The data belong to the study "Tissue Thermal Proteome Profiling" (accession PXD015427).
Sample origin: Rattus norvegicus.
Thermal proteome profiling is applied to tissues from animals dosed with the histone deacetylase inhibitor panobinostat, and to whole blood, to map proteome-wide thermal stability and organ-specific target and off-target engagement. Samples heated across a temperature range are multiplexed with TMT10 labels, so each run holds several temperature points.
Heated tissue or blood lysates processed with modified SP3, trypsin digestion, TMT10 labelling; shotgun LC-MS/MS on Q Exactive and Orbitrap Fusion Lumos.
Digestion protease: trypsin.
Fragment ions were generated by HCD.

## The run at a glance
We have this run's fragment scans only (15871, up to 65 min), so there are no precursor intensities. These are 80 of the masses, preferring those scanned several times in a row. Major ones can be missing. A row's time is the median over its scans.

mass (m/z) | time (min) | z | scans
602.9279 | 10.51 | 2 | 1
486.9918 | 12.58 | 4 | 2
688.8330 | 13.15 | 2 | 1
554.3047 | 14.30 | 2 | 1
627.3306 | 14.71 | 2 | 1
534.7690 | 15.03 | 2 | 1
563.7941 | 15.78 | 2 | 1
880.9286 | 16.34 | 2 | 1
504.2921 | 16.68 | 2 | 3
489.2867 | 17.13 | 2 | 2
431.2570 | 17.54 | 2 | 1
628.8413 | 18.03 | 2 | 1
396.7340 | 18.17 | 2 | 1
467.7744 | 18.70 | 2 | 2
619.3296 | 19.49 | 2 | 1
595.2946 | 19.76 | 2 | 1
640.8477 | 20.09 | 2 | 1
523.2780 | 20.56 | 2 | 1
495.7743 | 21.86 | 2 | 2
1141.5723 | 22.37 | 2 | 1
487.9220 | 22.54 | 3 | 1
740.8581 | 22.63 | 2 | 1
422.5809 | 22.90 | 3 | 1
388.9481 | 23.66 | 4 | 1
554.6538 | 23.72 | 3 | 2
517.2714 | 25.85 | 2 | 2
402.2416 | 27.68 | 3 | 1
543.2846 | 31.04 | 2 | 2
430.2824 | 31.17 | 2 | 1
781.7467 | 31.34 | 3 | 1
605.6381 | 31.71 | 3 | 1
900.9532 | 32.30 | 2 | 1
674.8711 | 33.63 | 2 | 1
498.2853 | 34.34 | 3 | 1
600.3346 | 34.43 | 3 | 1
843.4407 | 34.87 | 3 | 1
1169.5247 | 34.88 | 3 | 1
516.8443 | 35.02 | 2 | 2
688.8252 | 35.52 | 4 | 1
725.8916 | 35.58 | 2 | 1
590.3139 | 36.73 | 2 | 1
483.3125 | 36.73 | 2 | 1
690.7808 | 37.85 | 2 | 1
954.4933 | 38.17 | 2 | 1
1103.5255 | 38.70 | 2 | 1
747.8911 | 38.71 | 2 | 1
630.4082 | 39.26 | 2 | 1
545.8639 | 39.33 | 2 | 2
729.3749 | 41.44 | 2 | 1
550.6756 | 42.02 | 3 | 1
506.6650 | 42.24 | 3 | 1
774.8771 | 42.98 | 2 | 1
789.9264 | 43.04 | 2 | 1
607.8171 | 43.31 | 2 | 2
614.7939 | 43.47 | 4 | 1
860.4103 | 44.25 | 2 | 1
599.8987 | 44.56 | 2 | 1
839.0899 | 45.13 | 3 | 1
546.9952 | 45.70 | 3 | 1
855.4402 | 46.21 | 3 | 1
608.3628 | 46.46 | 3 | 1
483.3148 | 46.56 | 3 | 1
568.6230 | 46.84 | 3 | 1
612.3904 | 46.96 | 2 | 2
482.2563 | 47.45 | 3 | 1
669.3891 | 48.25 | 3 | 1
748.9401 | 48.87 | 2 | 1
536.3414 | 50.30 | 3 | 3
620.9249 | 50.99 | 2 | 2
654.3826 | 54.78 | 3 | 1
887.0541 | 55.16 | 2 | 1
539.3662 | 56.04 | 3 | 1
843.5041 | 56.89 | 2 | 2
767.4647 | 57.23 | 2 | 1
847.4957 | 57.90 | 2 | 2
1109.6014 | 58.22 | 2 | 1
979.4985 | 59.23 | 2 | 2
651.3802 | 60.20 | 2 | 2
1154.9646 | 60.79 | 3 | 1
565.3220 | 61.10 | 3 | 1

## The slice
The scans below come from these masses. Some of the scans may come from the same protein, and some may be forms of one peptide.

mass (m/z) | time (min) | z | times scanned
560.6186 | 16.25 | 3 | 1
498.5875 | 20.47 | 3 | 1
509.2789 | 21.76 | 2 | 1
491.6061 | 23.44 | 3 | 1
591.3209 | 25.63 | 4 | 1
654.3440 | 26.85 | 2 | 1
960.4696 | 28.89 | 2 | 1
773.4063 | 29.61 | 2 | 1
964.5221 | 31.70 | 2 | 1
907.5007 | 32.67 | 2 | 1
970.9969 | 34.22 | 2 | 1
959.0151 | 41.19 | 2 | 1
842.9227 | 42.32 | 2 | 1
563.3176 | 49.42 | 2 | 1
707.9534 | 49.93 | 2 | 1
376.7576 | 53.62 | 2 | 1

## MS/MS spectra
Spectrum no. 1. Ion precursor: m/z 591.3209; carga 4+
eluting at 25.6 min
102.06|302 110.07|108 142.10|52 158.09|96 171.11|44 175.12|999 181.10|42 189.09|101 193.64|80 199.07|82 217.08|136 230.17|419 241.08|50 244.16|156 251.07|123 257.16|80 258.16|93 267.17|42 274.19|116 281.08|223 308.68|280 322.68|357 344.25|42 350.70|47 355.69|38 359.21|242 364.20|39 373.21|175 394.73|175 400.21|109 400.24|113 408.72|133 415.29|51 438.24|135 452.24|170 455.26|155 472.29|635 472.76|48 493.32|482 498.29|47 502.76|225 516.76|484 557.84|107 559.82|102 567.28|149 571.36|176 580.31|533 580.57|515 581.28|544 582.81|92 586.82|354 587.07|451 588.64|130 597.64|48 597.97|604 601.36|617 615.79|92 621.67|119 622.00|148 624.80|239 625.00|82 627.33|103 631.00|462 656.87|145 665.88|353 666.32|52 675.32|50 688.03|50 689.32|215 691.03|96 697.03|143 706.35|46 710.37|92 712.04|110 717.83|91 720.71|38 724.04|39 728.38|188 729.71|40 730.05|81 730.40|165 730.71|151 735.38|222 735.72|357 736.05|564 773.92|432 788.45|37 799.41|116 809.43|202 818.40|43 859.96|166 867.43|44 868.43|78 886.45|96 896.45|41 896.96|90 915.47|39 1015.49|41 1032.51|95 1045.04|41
Best match: [TMT6plex]-REETASEESEGK[TMT6plex]VPTVR [high]
Source protein: TATA element modulatory factor 1 (Tmf1, A0A0G2JZ48)
Ion assignments: Imm-E = 102.06, y1-NH3 = 158.09, y1 = 175.12, internal SE-CO = 189.09, b1²⁺ = 193.64, internal SE-H2O = 199.07, internal SE = 217.08, cleaved tag = 230.17, y2-NH3 = 257.16, b2²⁺ = 258.16, y2 = 274.19, b3²⁺ = 322.68, b4-H2O²⁺ = 364.20, b4²⁺ = 373.21, b5-NH3²⁺ = 400.21, b5²⁺ = 408.72, internal GK[TMT6plex] = 415.29, b6²⁺ = 452.24, y4-NH3 = 455.26, y4 = 472.29, y7²⁺ = 493.32, b2-NH3 = 498.29, b7²⁺ = 516.76, y8²⁺ = 557.84, y5 = 571.36, b8²⁺ = 581.28, parent-H2O⁴⁺ = 586.82, parent-NH3⁴⁺ = 587.07, b12³⁺ = 597.97, y9²⁺ = 601.36, b9-H2O²⁺ = 615.79, b9²⁺ = 624.80, b3-NH3 = 627.33, b13³⁺ = 631.00, y10-H2O²⁺ = 656.87, y10²⁺ = 665.88, b10²⁺ = 689.32, b15³⁺ = 697.03, b11²⁺ = 717.83, b4-NH3 = 728.38, b16³⁺ = 730.05, y11²⁺ = 730.40, y12²⁺ = 773.92, b5-NH3 = 799.41, y13²⁺ = 809.43, y14²⁺ = 859.96, b6-NH3 = 886.45, b12²⁺ = 896.45, y15-H2O²⁺ = 915.47, b7-NH3 = 1015.49, b7 = 1032.51, b15²⁺ = 1045.04

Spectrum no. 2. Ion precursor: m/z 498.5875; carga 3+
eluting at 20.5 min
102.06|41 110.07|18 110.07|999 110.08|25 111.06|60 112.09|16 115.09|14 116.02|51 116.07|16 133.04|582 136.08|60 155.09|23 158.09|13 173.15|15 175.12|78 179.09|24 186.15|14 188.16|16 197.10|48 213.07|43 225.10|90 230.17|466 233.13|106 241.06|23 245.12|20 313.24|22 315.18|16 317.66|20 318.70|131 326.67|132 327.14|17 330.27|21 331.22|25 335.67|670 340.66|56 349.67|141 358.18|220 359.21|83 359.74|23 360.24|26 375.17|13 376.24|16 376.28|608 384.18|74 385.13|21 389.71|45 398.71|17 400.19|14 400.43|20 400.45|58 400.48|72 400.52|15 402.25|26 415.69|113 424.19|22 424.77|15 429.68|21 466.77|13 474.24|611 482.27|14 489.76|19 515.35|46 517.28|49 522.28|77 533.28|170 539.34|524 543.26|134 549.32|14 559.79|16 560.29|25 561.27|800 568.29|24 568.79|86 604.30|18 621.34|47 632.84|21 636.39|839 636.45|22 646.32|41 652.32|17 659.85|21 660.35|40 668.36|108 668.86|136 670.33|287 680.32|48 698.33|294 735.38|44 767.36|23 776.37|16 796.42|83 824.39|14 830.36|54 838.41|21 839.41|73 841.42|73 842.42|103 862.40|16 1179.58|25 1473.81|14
Best match: [TMT6plex]-EDSHC[Carbamidomethyl]PYK[TMT6plex] [high]
Source protein: EGF domain-specific O-linked N-acetylglucosamine transferase (Eogt, Q5NDL0)
Ion assignments: Imm-E = 102.06, Imm-H = 110.07, Imm-C(cam) = 133.04, Imm-Y = 136.08, internal SH-CO = 197.10, internal SH = 225.10, cleaved tag = 230.17, y3²⁺ = 318.70, a1 = 331.22, b4-H2O²⁺ = 340.66, b4²⁺ = 349.67, b1 = 359.21, y1 = 376.28, internal SHC[Carbamidomethyl] = 385.13, y4²⁺ = 398.71, b5²⁺ = 429.68, b2 = 474.24, a3 = 533.28, y2 = 539.34, b3-H2O = 543.26, b3 = 561.27, y3 = 636.39, b4-H2O = 680.32, b4 = 698.33, y4 = 796.42

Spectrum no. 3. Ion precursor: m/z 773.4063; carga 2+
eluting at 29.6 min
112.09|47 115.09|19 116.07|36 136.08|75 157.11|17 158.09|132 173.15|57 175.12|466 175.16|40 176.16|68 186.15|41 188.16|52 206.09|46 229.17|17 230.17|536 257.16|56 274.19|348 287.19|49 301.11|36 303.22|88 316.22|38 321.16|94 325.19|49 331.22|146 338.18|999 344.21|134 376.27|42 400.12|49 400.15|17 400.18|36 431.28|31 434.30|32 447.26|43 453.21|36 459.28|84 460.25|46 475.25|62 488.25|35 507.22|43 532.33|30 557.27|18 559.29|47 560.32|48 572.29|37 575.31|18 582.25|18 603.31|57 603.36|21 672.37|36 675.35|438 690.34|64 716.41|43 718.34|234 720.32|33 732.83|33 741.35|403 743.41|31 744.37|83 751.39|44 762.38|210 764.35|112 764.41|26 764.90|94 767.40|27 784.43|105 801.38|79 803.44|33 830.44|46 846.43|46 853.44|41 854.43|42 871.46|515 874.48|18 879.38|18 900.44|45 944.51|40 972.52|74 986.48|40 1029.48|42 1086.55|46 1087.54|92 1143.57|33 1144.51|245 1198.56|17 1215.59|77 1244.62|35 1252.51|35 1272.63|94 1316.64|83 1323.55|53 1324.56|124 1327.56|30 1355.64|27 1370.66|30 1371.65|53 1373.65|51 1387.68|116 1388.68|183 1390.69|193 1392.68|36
Best match: [TMT6plex]-TQTDSPLNGEVR [high]
Source protein: Vascular cell adhesion protein 1 (Vcam1, P29534)
Ion assignments: Imm-R-NH3 = 112.09, y1-H2O = 157.11, y1-NH3 = 158.09, y1 = 175.12, cleaved tag = 230.17, y2-NH3 = 257.16, y2 = 274.19, internal NGE = 301.11, a1 = 303.22, internal PLN = 325.19, b1 = 331.22, a2 = 431.28, b2 = 459.28, y4 = 460.25, a3 = 532.33, y5-NH3 = 557.27, b3 = 560.32, b4 = 675.35, b5-H2O = 744.37, b5 = 762.38, parent-H2O²⁺ = 764.41, parent-NH3²⁺ = 764.90, y7-NH3 = 767.40, y7 = 784.43, y8-H2O = 853.44, y8-NH3 = 854.43, y8 = 871.46, b7 = 972.52, y9 = 986.48, b8 = 1086.55, y10 = 1087.54, b9 = 1143.57, y11-NH3 = 1198.56, y11 = 1215.59, b10 = 1272.63
Likely co-fragmented peptide: [TMT6plex]-EEAIASPNEK[TMT6plex] (2+), giving y1 = 376.27, b2 = 488.25, b3 = 559.29, b4 = 672.37, y4 = 716.41, b5 = 743.41, y5 = 803.44, y6 = 874.48

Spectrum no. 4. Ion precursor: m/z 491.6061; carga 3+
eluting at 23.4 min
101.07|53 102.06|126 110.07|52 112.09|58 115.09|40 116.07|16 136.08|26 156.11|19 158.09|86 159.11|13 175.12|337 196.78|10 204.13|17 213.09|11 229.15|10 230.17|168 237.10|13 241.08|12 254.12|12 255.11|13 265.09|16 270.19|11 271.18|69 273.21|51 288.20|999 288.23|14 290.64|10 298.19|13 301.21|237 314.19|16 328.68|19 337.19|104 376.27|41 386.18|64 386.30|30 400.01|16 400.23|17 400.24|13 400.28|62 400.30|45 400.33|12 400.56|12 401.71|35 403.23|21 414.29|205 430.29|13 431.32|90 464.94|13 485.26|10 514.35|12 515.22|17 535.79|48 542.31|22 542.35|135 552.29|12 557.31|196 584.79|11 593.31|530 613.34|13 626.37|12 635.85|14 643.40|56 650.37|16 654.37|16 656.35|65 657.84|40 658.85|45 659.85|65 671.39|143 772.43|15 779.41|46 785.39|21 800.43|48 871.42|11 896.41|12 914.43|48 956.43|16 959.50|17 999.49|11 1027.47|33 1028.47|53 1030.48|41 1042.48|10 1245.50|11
Best match: [TMT6plex]-ALQEENRDLR [high]
Source protein: Coiled-coil domain containing 6 (Ccdc6, D4AEK9)
Ion assignments: Imm-Q = 101.07, Imm-E = 102.06, Imm-R-NH3 = 112.09, y1-NH3 = 158.09, y1 = 175.12, cleaved tag = 230.17, y2-H2O = 270.19, y2-NH3 = 271.18, a1 = 273.21, y2 = 288.20, b1 = 301.21, y5-NH3²⁺ = 328.68, y5²⁺ = 337.19, internal NRD = 386.18, a2 = 386.30, y6²⁺ = 401.71, y3 = 403.23, b2 = 414.29, a3 = 514.35, internal ENRD = 515.22, b7²⁺ = 535.79, y4-NH3 = 542.31, b3 = 542.35, b8-NH3²⁺ = 584.79, b8²⁺ = 593.31, a4 = 643.40, b4-NH3 = 654.37, y5-NH3 = 656.35, b4 = 671.39, a5 = 772.43, y6-NH3 = 785.39, b5 = 800.43, y7-NH3 = 914.43, y8-NH3 = 1042.48

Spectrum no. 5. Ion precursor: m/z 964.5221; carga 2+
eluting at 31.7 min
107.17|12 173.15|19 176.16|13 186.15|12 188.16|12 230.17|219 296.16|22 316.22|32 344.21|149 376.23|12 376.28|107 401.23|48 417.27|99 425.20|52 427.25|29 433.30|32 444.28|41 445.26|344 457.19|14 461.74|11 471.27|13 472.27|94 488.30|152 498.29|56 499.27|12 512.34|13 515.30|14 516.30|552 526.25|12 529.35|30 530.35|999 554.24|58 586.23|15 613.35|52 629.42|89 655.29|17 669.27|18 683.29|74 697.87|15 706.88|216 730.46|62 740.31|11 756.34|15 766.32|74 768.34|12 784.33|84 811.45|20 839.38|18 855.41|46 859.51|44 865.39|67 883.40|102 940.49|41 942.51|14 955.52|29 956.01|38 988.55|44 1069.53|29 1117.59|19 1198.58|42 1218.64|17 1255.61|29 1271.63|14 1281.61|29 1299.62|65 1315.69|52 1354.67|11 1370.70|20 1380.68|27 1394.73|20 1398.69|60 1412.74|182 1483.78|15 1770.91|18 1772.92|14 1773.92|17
Best match: [TMT6plex]-NTAPPTEEETVPGK[TMT6plex] [high]
Source protein: Microtubule-associated protein 4 (Map4, Q5M7W5)
Ion assignments: cleaved tag = 230.17, internal PPT = 296.16, a1 = 316.22, b1 = 344.21, y1 = 376.28, a2 = 417.27, internal PPTE = 425.20, b2-H2O = 427.25, y2 = 433.30, b2 = 445.26, internal PTEE = 457.19, a3 = 488.30, b3-H2O = 498.29, b3-NH3 = 499.27, y3-H2O = 512.34, b3 = 516.30, y3 = 530.35, internal PPTEE = 554.24, internal PTEEE = 586.23, b4 = 613.35, y4 = 629.42, internal PPTEEE = 683.29, y11-H2O²⁺ = 697.87, y11²⁺ = 706.88, y5 = 730.46, b6 = 811.45, y6 = 859.51, b7 = 940.49, parent-H2O²⁺ = 955.52, parent-NH3²⁺ = 956.01, y7 = 988.55, b8 = 1069.53, y8 = 1117.59, b9 = 1198.58, y9 = 1218.64, a10 = 1271.63, b10-H2O = 1281.61, b10 = 1299.62, y10 = 1315.69, a11 = 1370.70, b11-H2O = 1380.68, y11-H2O = 1394.73, b11 = 1398.69, y11 = 1412.74, y12 = 1483.78

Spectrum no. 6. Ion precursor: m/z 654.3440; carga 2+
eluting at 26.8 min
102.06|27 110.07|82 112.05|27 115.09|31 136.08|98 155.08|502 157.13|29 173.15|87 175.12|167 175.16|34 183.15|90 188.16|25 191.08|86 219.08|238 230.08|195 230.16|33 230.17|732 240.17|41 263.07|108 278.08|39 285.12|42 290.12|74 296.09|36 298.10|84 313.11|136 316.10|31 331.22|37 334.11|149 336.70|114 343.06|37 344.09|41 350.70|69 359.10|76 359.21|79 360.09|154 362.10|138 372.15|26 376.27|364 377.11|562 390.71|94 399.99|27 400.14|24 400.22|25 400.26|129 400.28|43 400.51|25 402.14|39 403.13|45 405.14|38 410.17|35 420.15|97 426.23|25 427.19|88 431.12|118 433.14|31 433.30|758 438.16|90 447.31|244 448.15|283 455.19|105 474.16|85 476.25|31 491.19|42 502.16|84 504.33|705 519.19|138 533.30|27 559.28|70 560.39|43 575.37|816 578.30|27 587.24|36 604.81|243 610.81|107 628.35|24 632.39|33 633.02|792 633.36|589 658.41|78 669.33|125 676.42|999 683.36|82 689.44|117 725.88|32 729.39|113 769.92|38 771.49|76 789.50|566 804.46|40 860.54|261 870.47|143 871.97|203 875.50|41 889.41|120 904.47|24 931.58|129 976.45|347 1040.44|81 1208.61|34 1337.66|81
Best match: NDM[Oxidation]AALTAAGK[TMT6plex] [high]
Source protein: ATP synthase F(1) complex subunit gamma, mitochondrial (Atp5f1c, P35435)
Ion assignments: internal M[Oxidation]A-CO = 191.08, internal M[Oxidation]A = 219.08, b2 = 230.08, cleaved tag = 230.17, internal DM[Oxidation] = 263.07, internal M[Oxidation]AA = 290.12, b3-CH4SO = 313.11, internal DM[Oxidation]A = 334.11, b3-H2O = 359.10, b3-NH3 = 360.09, y1 = 376.27, b3 = 377.11, internal DM[Oxidation]AA = 405.14, a4 = 420.15, b4-NH3 = 431.12, y2 = 433.30, b4 = 448.15, b5-CH4SO = 455.19, a5 = 491.19, b5-NH3 = 502.16, y3 = 504.33, b5 = 519.19, y4 = 575.37, y5-H2O = 658.41, y5 = 676.42, y6-H2O = 771.49, y6 = 789.50, y7 = 860.54, y8 = 931.58

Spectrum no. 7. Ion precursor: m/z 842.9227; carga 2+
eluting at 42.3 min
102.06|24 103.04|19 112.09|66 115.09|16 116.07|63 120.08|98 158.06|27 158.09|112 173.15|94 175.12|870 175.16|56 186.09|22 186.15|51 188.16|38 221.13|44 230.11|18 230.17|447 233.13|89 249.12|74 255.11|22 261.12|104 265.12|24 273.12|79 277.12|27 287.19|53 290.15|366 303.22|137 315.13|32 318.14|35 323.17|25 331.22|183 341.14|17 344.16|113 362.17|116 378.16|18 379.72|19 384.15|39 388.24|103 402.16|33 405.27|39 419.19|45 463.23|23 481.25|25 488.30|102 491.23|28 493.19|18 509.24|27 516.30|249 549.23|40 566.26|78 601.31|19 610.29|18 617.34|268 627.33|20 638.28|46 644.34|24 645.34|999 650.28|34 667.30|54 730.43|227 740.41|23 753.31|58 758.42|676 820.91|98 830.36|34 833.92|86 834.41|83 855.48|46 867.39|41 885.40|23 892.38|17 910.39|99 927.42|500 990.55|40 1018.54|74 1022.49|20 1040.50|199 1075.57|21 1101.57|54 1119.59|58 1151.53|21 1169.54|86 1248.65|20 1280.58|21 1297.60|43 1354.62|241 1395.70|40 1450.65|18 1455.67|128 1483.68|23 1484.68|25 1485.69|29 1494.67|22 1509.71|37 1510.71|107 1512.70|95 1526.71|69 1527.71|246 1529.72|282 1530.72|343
Best match: [TMT6plex]-TGQEIPYTFEDR [high]
Source protein: Serine hydroxymethyltransferase (Shmt2, A6HQW0)
Ion assignments: Imm-E = 102.06, Imm-R-NH3 = 112.09, Imm-F = 120.08, y1-NH3 = 158.09, y1 = 175.12, internal GQ = 186.09, internal TF-CO = 221.13, cleaved tag = 230.17, internal PY-CO = 233.13, internal TF = 249.12, internal PY = 261.12, internal YT = 265.12, y2-NH3 = 273.12, internal FE = 277.12, y2 = 290.15, a1 = 303.22, internal GQE = 315.13, b1 = 331.22, internal PYT-H2O = 344.16, internal PYT = 362.17, internal TFE = 378.16, b2 = 388.24, y3-NH3 = 402.16, y3 = 419.19, a3 = 488.30, internal TFED = 493.19, internal PYTF = 509.24, b3 = 516.30, y4-NH3 = 549.23, y4 = 566.26, a4 = 617.34, b4-H2O = 627.33, internal PYTFE = 638.28, b4 = 645.34, y5-NH3 = 650.28, y5 = 667.30, a5 = 730.43, b5-H2O = 740.41, internal PYTFED = 753.31, b5 = 758.42, y6 = 830.36, parent-H2O²⁺ = 833.92, parent-NH3²⁺ = 834.41, b6 = 855.48, y7-NH3 = 910.39, y7 = 927.42, a7 = 990.55, b7 = 1018.54, y8-H2O = 1022.49, y8 = 1040.50, b8-H2O = 1101.57, b8 = 1119.59, y9-H2O = 1151.53, y9 = 1169.54, b9-H2O = 1248.65, y10-NH3 = 1280.58, y10 = 1297.60, y11 = 1354.62, b10 = 1395.70

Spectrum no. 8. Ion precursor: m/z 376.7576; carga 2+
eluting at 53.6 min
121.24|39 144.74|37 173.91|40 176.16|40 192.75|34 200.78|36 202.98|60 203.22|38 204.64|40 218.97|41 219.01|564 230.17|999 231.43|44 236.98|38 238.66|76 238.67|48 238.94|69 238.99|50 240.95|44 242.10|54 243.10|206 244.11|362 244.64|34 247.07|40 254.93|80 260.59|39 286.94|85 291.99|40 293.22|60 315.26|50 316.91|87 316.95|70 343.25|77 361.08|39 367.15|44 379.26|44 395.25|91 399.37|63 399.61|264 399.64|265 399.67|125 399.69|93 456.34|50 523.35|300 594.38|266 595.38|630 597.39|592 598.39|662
Best match: unknown

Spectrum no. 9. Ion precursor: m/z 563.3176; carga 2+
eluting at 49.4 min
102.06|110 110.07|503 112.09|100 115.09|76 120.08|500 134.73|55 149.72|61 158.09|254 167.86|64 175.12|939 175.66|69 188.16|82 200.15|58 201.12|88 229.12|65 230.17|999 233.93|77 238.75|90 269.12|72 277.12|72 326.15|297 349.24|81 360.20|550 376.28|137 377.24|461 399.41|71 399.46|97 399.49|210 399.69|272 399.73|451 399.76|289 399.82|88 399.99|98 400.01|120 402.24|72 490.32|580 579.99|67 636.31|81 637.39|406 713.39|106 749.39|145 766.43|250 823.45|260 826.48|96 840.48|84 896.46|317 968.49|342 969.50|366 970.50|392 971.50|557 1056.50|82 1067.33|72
Best match: [TMT6plex]-FLFEGQR [high]
Source protein: Small ubiquitin-related modifier 1 (Sumo1, Q5I0H3)
Ion assignments: Imm-E = 102.06, Imm-R-NH3 = 112.09, Imm-F = 120.08, y1-NH3 = 158.09, y1 = 175.12, cleaved tag = 230.17, a1 = 349.24, y3 = 360.20, b1 = 377.24, b2 = 490.32, y5 = 636.31, b3 = 637.39, y6 = 749.39, b4 = 766.43, b5 = 823.45

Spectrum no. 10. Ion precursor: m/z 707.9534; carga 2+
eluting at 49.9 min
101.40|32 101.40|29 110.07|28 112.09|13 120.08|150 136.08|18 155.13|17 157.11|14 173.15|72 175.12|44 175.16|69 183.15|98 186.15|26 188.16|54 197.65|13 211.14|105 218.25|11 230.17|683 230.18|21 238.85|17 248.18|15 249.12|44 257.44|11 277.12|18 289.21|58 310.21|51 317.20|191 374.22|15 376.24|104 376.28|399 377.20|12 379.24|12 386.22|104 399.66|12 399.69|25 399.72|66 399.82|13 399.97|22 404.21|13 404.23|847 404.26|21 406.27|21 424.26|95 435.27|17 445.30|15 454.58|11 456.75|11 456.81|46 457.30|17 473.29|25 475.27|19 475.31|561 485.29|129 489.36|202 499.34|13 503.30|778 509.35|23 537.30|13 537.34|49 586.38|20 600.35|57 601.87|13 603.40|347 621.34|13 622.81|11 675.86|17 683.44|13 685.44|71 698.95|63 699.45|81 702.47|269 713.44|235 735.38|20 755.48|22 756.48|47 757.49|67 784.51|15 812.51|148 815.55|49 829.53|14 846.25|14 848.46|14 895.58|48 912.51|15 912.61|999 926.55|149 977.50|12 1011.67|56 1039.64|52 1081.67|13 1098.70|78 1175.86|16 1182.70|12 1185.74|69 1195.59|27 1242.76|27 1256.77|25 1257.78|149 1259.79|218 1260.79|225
Best match: [TMT6plex]-SSVPIVNLK[TMT6plex] [high]
Source protein: Collagen alpha-1(XVIII) chain (Col18a1, A0A8I6GLR1)
Ion assignments: internal PI-CO = 183.15, internal PI = 211.14, cleaved tag = 230.17, a1 = 289.21, internal VPI = 310.21, b1 = 317.20, a2 = 376.24, y1 = 376.28, b2-H2O = 386.22, b2 = 404.23, internal PIVN = 424.26, y6²⁺ = 456.81, a3 = 475.31, b3-H2O = 485.29, y2 = 489.36, b3 = 503.30, internal PIVNL = 537.34, y3-NH3 = 586.38, b4 = 600.35, y3 = 603.40, y4-NH3 = 685.44, parent-H2O²⁺ = 698.95, parent-NH3²⁺ = 699.45, y4 = 702.47, b5 = 713.44, a6 = 784.51, b6 = 812.51, y5 = 815.55, y6-NH3 = 895.58, y6 = 912.61, b7 = 926.55, y7 = 1011.67, b8 = 1039.64, y8 = 1098.70

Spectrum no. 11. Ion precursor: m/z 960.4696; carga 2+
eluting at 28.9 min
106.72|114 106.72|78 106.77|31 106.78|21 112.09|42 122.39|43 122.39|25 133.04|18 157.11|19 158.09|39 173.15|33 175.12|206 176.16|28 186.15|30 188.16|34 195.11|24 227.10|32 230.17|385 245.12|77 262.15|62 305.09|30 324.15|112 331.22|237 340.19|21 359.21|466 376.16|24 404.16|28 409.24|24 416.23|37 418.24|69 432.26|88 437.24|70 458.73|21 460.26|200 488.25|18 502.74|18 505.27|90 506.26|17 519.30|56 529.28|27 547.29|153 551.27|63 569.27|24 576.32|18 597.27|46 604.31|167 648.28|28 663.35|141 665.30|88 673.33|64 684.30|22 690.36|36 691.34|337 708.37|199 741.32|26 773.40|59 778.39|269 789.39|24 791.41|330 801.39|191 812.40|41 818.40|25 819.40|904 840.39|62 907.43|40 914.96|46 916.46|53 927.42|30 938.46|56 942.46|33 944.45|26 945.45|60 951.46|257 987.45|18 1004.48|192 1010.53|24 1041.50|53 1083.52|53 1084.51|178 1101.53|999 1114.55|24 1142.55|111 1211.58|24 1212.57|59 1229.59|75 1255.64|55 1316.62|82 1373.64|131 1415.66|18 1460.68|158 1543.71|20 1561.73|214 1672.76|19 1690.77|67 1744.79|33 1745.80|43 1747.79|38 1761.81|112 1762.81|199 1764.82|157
Best match: [TMT6plex]-ETSGSQPPELC[Carbamidomethyl]SGVSR [high]
Source protein: Microtubule-associated protein 4 (Map4, Q5M7W5)
Ion assignments: Imm-R-NH3 = 112.09, Imm-C(cam) = 133.04, y1-H2O = 157.11, y1-NH3 = 158.09, y1 = 175.12, internal PP = 195.11, internal PE = 227.10, cleaved tag = 230.17, y2-NH3 = 245.12, y2 = 262.15, internal C[Carbamidomethyl]SG = 305.09, internal PPE = 324.15, a1 = 331.22, internal PEL = 340.19, b1 = 359.21, internal C[Carbamidomethyl]SGV = 404.16, y4 = 418.24, a2 = 432.26, internal PPEL = 437.24, b2 = 460.26, y5-NH3 = 488.25, y9²⁺ = 502.74, y5 = 505.27, a3 = 519.30, b3-H2O = 529.28, b3 = 547.29, y10²⁺ = 551.27, a4 = 576.32, internal PPELC[Carbamidomethyl] = 597.27, b4 = 604.31, y6-NH3 = 648.28, a5 = 663.35, y6 = 665.30, b5-H2O = 673.33, internal PPELC[Carbamidomethyl]S = 684.30, b5 = 691.34, y7 = 778.39, a6 = 791.41, b6-H2O = 801.39, b6 = 819.40, y8 = 907.43, b7 = 916.46, parent-H2O²⁺ = 951.46, y9-NH3 = 987.45, y9 = 1004.48, y10-H2O = 1083.52, y10-NH3 = 1084.51, y10 = 1101.53, a9 = 1114.55, b9 = 1142.55, y11-H2O = 1211.58, y11-NH3 = 1212.57, y11 = 1229.59, b10 = 1255.64, y12 = 1316.62, y13 = 1373.64, b11 = 1415.66, y14 = 1460.68, y15-H2O = 1543.71, y15 = 1561.73

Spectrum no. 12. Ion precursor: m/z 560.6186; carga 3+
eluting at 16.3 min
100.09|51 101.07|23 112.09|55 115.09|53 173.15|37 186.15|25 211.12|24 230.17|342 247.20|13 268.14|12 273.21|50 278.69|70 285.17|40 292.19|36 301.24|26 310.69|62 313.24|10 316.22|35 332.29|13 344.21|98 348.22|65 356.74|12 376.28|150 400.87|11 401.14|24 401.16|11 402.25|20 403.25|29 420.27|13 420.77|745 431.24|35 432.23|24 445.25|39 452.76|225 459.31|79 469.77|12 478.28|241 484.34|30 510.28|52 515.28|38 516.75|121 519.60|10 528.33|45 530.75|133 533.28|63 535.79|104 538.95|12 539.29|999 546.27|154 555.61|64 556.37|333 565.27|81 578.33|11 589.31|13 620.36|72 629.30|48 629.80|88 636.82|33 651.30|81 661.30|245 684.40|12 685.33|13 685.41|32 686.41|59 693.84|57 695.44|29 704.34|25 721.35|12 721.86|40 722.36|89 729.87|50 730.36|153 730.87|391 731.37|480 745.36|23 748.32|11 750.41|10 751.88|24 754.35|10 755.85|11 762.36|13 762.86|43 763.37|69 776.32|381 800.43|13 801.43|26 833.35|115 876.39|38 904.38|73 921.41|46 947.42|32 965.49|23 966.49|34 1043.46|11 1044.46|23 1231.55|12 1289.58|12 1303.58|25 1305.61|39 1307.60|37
Best match: [TMT6plex]-NSDDDGARPM[Oxidation]K[TMT6plex] [high]
Source protein: Dedicator of cytokinesis 10 (Dock10, A0ABK0KZN9)
Ion assignments: Imm-R-NH3 = 112.09, cleaved tag = 230.17, y3-CH4SO²⁺ = 278.69, internal GAR = 285.17, y3²⁺ = 310.69, a1 = 316.22, b1 = 344.21, y1 = 376.28, a2 = 403.25, y6-CH4SO²⁺ = 420.77, b2 = 431.24, y6²⁺ = 452.76, y2-CH4SO = 459.31, y7-CH4SO²⁺ = 478.28, y7²⁺ = 510.28, b8²⁺ = 530.75, parent-CH4SO³⁺ = 539.29, b3 = 546.27, y3-CH4SO = 556.37, y3 = 620.36, b4 = 661.30, a5 = 748.32, b5 = 776.32, b6 = 833.35, a7 = 876.39, b7 = 904.38, b8-NH3 = 1043.46

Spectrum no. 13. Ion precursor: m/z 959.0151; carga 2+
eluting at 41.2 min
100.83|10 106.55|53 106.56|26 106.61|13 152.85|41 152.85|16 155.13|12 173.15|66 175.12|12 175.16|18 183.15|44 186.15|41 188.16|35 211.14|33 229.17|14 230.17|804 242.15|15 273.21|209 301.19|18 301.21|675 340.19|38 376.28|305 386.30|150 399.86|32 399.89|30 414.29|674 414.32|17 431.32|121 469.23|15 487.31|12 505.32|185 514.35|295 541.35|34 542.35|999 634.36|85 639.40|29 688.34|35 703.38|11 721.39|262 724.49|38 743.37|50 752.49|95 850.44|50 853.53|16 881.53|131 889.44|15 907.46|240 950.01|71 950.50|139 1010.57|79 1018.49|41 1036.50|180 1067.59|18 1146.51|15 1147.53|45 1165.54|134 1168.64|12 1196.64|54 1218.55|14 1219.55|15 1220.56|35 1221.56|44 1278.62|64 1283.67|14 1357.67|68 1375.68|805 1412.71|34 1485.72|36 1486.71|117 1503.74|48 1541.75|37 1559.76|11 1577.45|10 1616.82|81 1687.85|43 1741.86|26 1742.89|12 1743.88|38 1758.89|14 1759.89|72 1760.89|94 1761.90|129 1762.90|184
Best match: [TMT6plex]-ALQPLEEGESEEK[TMT6plex] [high]
Source protein: Major vault protein (Mvp, Q62667)
Ion assignments: internal PL-CO = 183.15, internal PL = 211.14, cleaved tag = 230.17, internal LQ = 242.15, a1 = 273.21, b1 = 301.21, internal PLE = 340.19, y1 = 376.28, a2 = 386.30, b2 = 414.29, internal PLEE = 469.23, y2-H2O = 487.31, y2 = 505.32, a3 = 514.35, b3 = 542.35, y3 = 634.36, b4 = 639.40, y10²⁺ = 688.34, y4-H2O = 703.38, y4 = 721.39, a5 = 724.49, y11-H2O²⁺ = 743.37, b5 = 752.49, y5 = 850.44, a6 = 853.53, b6 = 881.53, y6-H2O = 889.44, y6 = 907.46, parent-H2O²⁺ = 950.01, parent-NH3²⁺ = 950.50, b7 = 1010.57, y7-H2O = 1018.49, y7 = 1036.50, b8 = 1067.59, y8-H2O = 1147.53, y8 = 1165.54, a9 = 1168.64, b9 = 1196.64, y9 = 1278.62, b10 = 1283.67, y10-H2O = 1357.67, y10 = 1375.68, b11 = 1412.71, y11-H2O = 1485.72, y11-NH3 = 1486.71, y11 = 1503.74, b12 = 1541.75, y12 = 1616.82

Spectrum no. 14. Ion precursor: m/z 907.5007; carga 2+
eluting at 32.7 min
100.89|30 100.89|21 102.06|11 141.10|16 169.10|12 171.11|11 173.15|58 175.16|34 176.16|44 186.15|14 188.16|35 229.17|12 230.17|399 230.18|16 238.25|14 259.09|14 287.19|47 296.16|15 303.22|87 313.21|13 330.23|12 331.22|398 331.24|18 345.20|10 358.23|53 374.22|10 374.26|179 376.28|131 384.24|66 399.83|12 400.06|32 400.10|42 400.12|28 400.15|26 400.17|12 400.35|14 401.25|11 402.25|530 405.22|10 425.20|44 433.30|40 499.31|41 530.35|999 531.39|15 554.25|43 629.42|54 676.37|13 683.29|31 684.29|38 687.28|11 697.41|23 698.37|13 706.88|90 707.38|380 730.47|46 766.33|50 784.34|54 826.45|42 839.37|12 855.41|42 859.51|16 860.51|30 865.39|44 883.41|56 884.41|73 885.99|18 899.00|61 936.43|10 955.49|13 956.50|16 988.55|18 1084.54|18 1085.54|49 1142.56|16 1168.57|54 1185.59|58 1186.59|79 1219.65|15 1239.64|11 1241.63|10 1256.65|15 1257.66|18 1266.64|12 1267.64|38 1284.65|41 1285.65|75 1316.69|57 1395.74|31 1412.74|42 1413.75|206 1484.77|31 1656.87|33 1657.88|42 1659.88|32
Compared with scan 5, this peptide measures about 114.04 Da lighter. Shared peaks include scan 5's y2, y3, y4, y5, y6, y7, y11 and y11²⁺. Shifted by that mass: scan 5's b2 to 331.22 (b1 here), b3 to 402.25 (b2 here), b4 to 499.31 (b3 here), b6 to 697.41 (b5 here), b7 to 826.45 (b6 here).
Best match: [TMT6plex]-TAPPTEEETVPGK[TMT6plex] [high]
Source protein: Microtubule-associated protein 4 (Map4, Q5M7W5)
Ion assignments: Imm-E = 102.06, internal AP-CO = 141.10, internal AP = 169.10, cleaved tag = 230.17, internal EE = 259.09, internal PPT = 296.16, a1 = 303.22, b1 = 331.22, a2 = 374.26, y1 = 376.28, b2-H2O = 384.24, b2 = 402.25, internal PPTE = 425.20, y2 = 433.30, b3 = 499.31, y3 = 530.35, internal PPTEE = 554.25, y4 = 629.42, internal PPTEEE = 683.29, internal PTEEET = 687.28, b5 = 697.41, y11²⁺ = 706.88, y5 = 730.47, b6 = 826.45, y6 = 859.51, b7 = 955.49, y7 = 988.55, b8 = 1084.54, b9 = 1185.59, b9 13C = 1186.59, b10-H2O = 1266.64, b10 = 1284.65, y11 = 1412.74

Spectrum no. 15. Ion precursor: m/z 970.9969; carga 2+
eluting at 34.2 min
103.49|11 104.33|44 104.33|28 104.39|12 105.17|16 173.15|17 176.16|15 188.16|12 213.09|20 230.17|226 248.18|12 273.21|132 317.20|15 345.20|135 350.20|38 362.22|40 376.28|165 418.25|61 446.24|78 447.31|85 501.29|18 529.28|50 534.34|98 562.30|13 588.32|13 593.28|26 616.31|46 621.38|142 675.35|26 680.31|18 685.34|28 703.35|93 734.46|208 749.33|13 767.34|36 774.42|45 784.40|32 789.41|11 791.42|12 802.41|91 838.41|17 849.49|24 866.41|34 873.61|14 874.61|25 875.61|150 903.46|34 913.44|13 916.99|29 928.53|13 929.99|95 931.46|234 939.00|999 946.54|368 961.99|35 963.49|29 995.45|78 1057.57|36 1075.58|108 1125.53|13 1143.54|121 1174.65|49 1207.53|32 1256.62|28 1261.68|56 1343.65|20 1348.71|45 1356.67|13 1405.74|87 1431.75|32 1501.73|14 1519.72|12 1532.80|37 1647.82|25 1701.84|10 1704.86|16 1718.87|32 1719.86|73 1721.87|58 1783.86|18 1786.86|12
Best match: [TMT6plex]-DTM[Oxidation]SSVEPDISSAK[TMT6plex] [high]
Source protein: Microtubule-associated protein 4 (Map4, Q5M7W5)
Ion assignments: cleaved tag = 230.17, a1 = 317.20, b1 = 345.20, y1 = 376.28, a2 = 418.25, b2 = 446.24, y2 = 447.31, b3-CH4SO = 529.28, y3 = 534.34, b3 = 593.28, b4-CH4SO = 616.31, y4 = 621.38, b4 = 680.31, b5-CH4SO = 703.35, y5 = 734.46, b5-H2O = 749.33, b5 = 767.34, b6-CH4SO = 802.41, a6 = 838.41, y6 = 849.49, b6 = 866.41, y7-H2O = 928.53, b7-CH4SO = 931.46, parent-CH4SO²⁺ = 939.00, y7 = 946.54, parent-H2O²⁺ = 961.99, b7 = 995.45, y8-H2O = 1057.57, y8 = 1075.58, b9-CH4SO = 1143.54, y9 = 1174.65, b9 = 1207.53, b10-CH4SO = 1256.62, y10 = 1261.68, b11-CH4SO = 1343.65, y11 = 1348.71, y12-CH4SO = 1431.75, y13-CH4SO = 1532.80

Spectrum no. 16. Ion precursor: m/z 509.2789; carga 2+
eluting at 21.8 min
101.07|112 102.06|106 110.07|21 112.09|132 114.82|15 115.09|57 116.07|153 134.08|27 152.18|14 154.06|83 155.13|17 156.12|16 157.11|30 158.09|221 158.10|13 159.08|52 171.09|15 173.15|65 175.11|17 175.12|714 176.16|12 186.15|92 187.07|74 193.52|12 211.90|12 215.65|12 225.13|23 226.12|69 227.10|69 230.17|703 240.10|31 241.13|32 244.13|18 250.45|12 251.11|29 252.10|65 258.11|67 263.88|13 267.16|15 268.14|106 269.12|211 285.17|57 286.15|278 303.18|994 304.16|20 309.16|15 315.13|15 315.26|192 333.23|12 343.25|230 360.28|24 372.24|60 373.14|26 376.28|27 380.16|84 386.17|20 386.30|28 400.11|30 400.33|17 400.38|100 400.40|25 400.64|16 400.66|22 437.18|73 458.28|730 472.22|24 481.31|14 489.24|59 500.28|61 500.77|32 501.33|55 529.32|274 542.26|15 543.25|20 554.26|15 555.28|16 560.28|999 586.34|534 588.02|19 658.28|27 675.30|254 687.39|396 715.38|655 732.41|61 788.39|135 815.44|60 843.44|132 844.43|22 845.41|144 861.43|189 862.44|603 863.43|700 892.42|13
Best match: [TMT6plex]-LDAGEQR [high]
Source protein: Archaemetzincin-2 (Amz2, Q400C7)
Ion assignments: Imm-Q = 101.07, Imm-E = 102.06, Imm-R-NH3 = 112.09, y1-H2O = 157.11, y1-NH3 = 158.09, internal DA-CO = 159.08, y1 = 175.12, internal DA = 187.07, cleaved tag = 230.17, internal EQ-H2O = 240.10, internal EQ = 258.11, y2-H2O = 285.17, y2-NH3 = 286.15, y2 = 303.18, internal GEQ = 315.13, a1 = 315.26, b1 = 343.25, internal DAGE = 373.14, internal AGEQ = 386.17, b2 = 458.28, y4-NH3 = 472.22, y4 = 489.24, parent-H2O²⁺ = 500.28, parent-NH3²⁺ = 500.77, a3 = 501.33, b3 = 529.32, y5-H2O = 542.26, y5-NH3 = 543.25, y5 = 560.28, b4 = 586.34, y6-NH3 = 658.28, y6 = 675.30, a5 = 687.39, b5 = 715.38, a6 = 815.44, b6 = 843.44

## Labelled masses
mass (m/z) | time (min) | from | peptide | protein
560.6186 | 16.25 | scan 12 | [TMT6plex]-NSDDDGARPM[Oxidation]K[TMT6plex] | Dock10
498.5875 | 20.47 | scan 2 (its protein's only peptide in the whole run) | [TMT6plex]-EDSHC[Carbamidomethyl]PYK[TMT6plex] | Eogt (rests on one peptide)
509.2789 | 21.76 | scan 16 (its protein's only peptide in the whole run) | [TMT6plex]-LDAGEQR | Amz2 (rests on one peptide)
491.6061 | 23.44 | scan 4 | [TMT6plex]-ALQEENRDLR | Ccdc6
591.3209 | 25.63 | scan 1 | [TMT6plex]-REETASEESEGK[TMT6plex]VPTVR | Tmf1
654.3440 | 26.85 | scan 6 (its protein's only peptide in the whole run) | NDM[Oxidation]AALTAAGK[TMT6plex] | Atp5f1c (rests on one peptide)
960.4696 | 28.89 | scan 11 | [TMT6plex]-ETSGSQPPELC[Carbamidomethyl]SGVSR | Map4
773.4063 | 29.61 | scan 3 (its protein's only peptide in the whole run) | [TMT6plex]-TQTDSPLNGEVR | Vcam1 (rests on one peptide)
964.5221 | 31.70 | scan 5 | [TMT6plex]-NTAPPTEEETVPGK[TMT6plex] | Map4
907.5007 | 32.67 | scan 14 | [TMT6plex]-TAPPTEEETVPGK[TMT6plex] | Map4
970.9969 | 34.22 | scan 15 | [TMT6plex]-DTM[Oxidation]SSVEPDISSAK[TMT6plex] | Map4
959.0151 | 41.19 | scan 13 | [TMT6plex]-ALQPLEEGESEEK[TMT6plex] | Mvp
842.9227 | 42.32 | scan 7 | [TMT6plex]-TGQEIPYTFEDR | Shmt2
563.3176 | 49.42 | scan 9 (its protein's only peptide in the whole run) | [TMT6plex]-FLFEGQR | Sumo1 (rests on one peptide)
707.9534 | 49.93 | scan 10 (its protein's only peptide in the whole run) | [TMT6plex]-SSVPIVNLK[TMT6plex] | Col18a1 (rests on one peptide)
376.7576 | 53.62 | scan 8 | not assigned | -

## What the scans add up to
- Scans 5, 11, 14 and 15: 4 peptides of Microtubule-associated protein 4 (Map4, Q5M7W5). These scans cover residues 320-347 and 627-642 of its 1057 residues.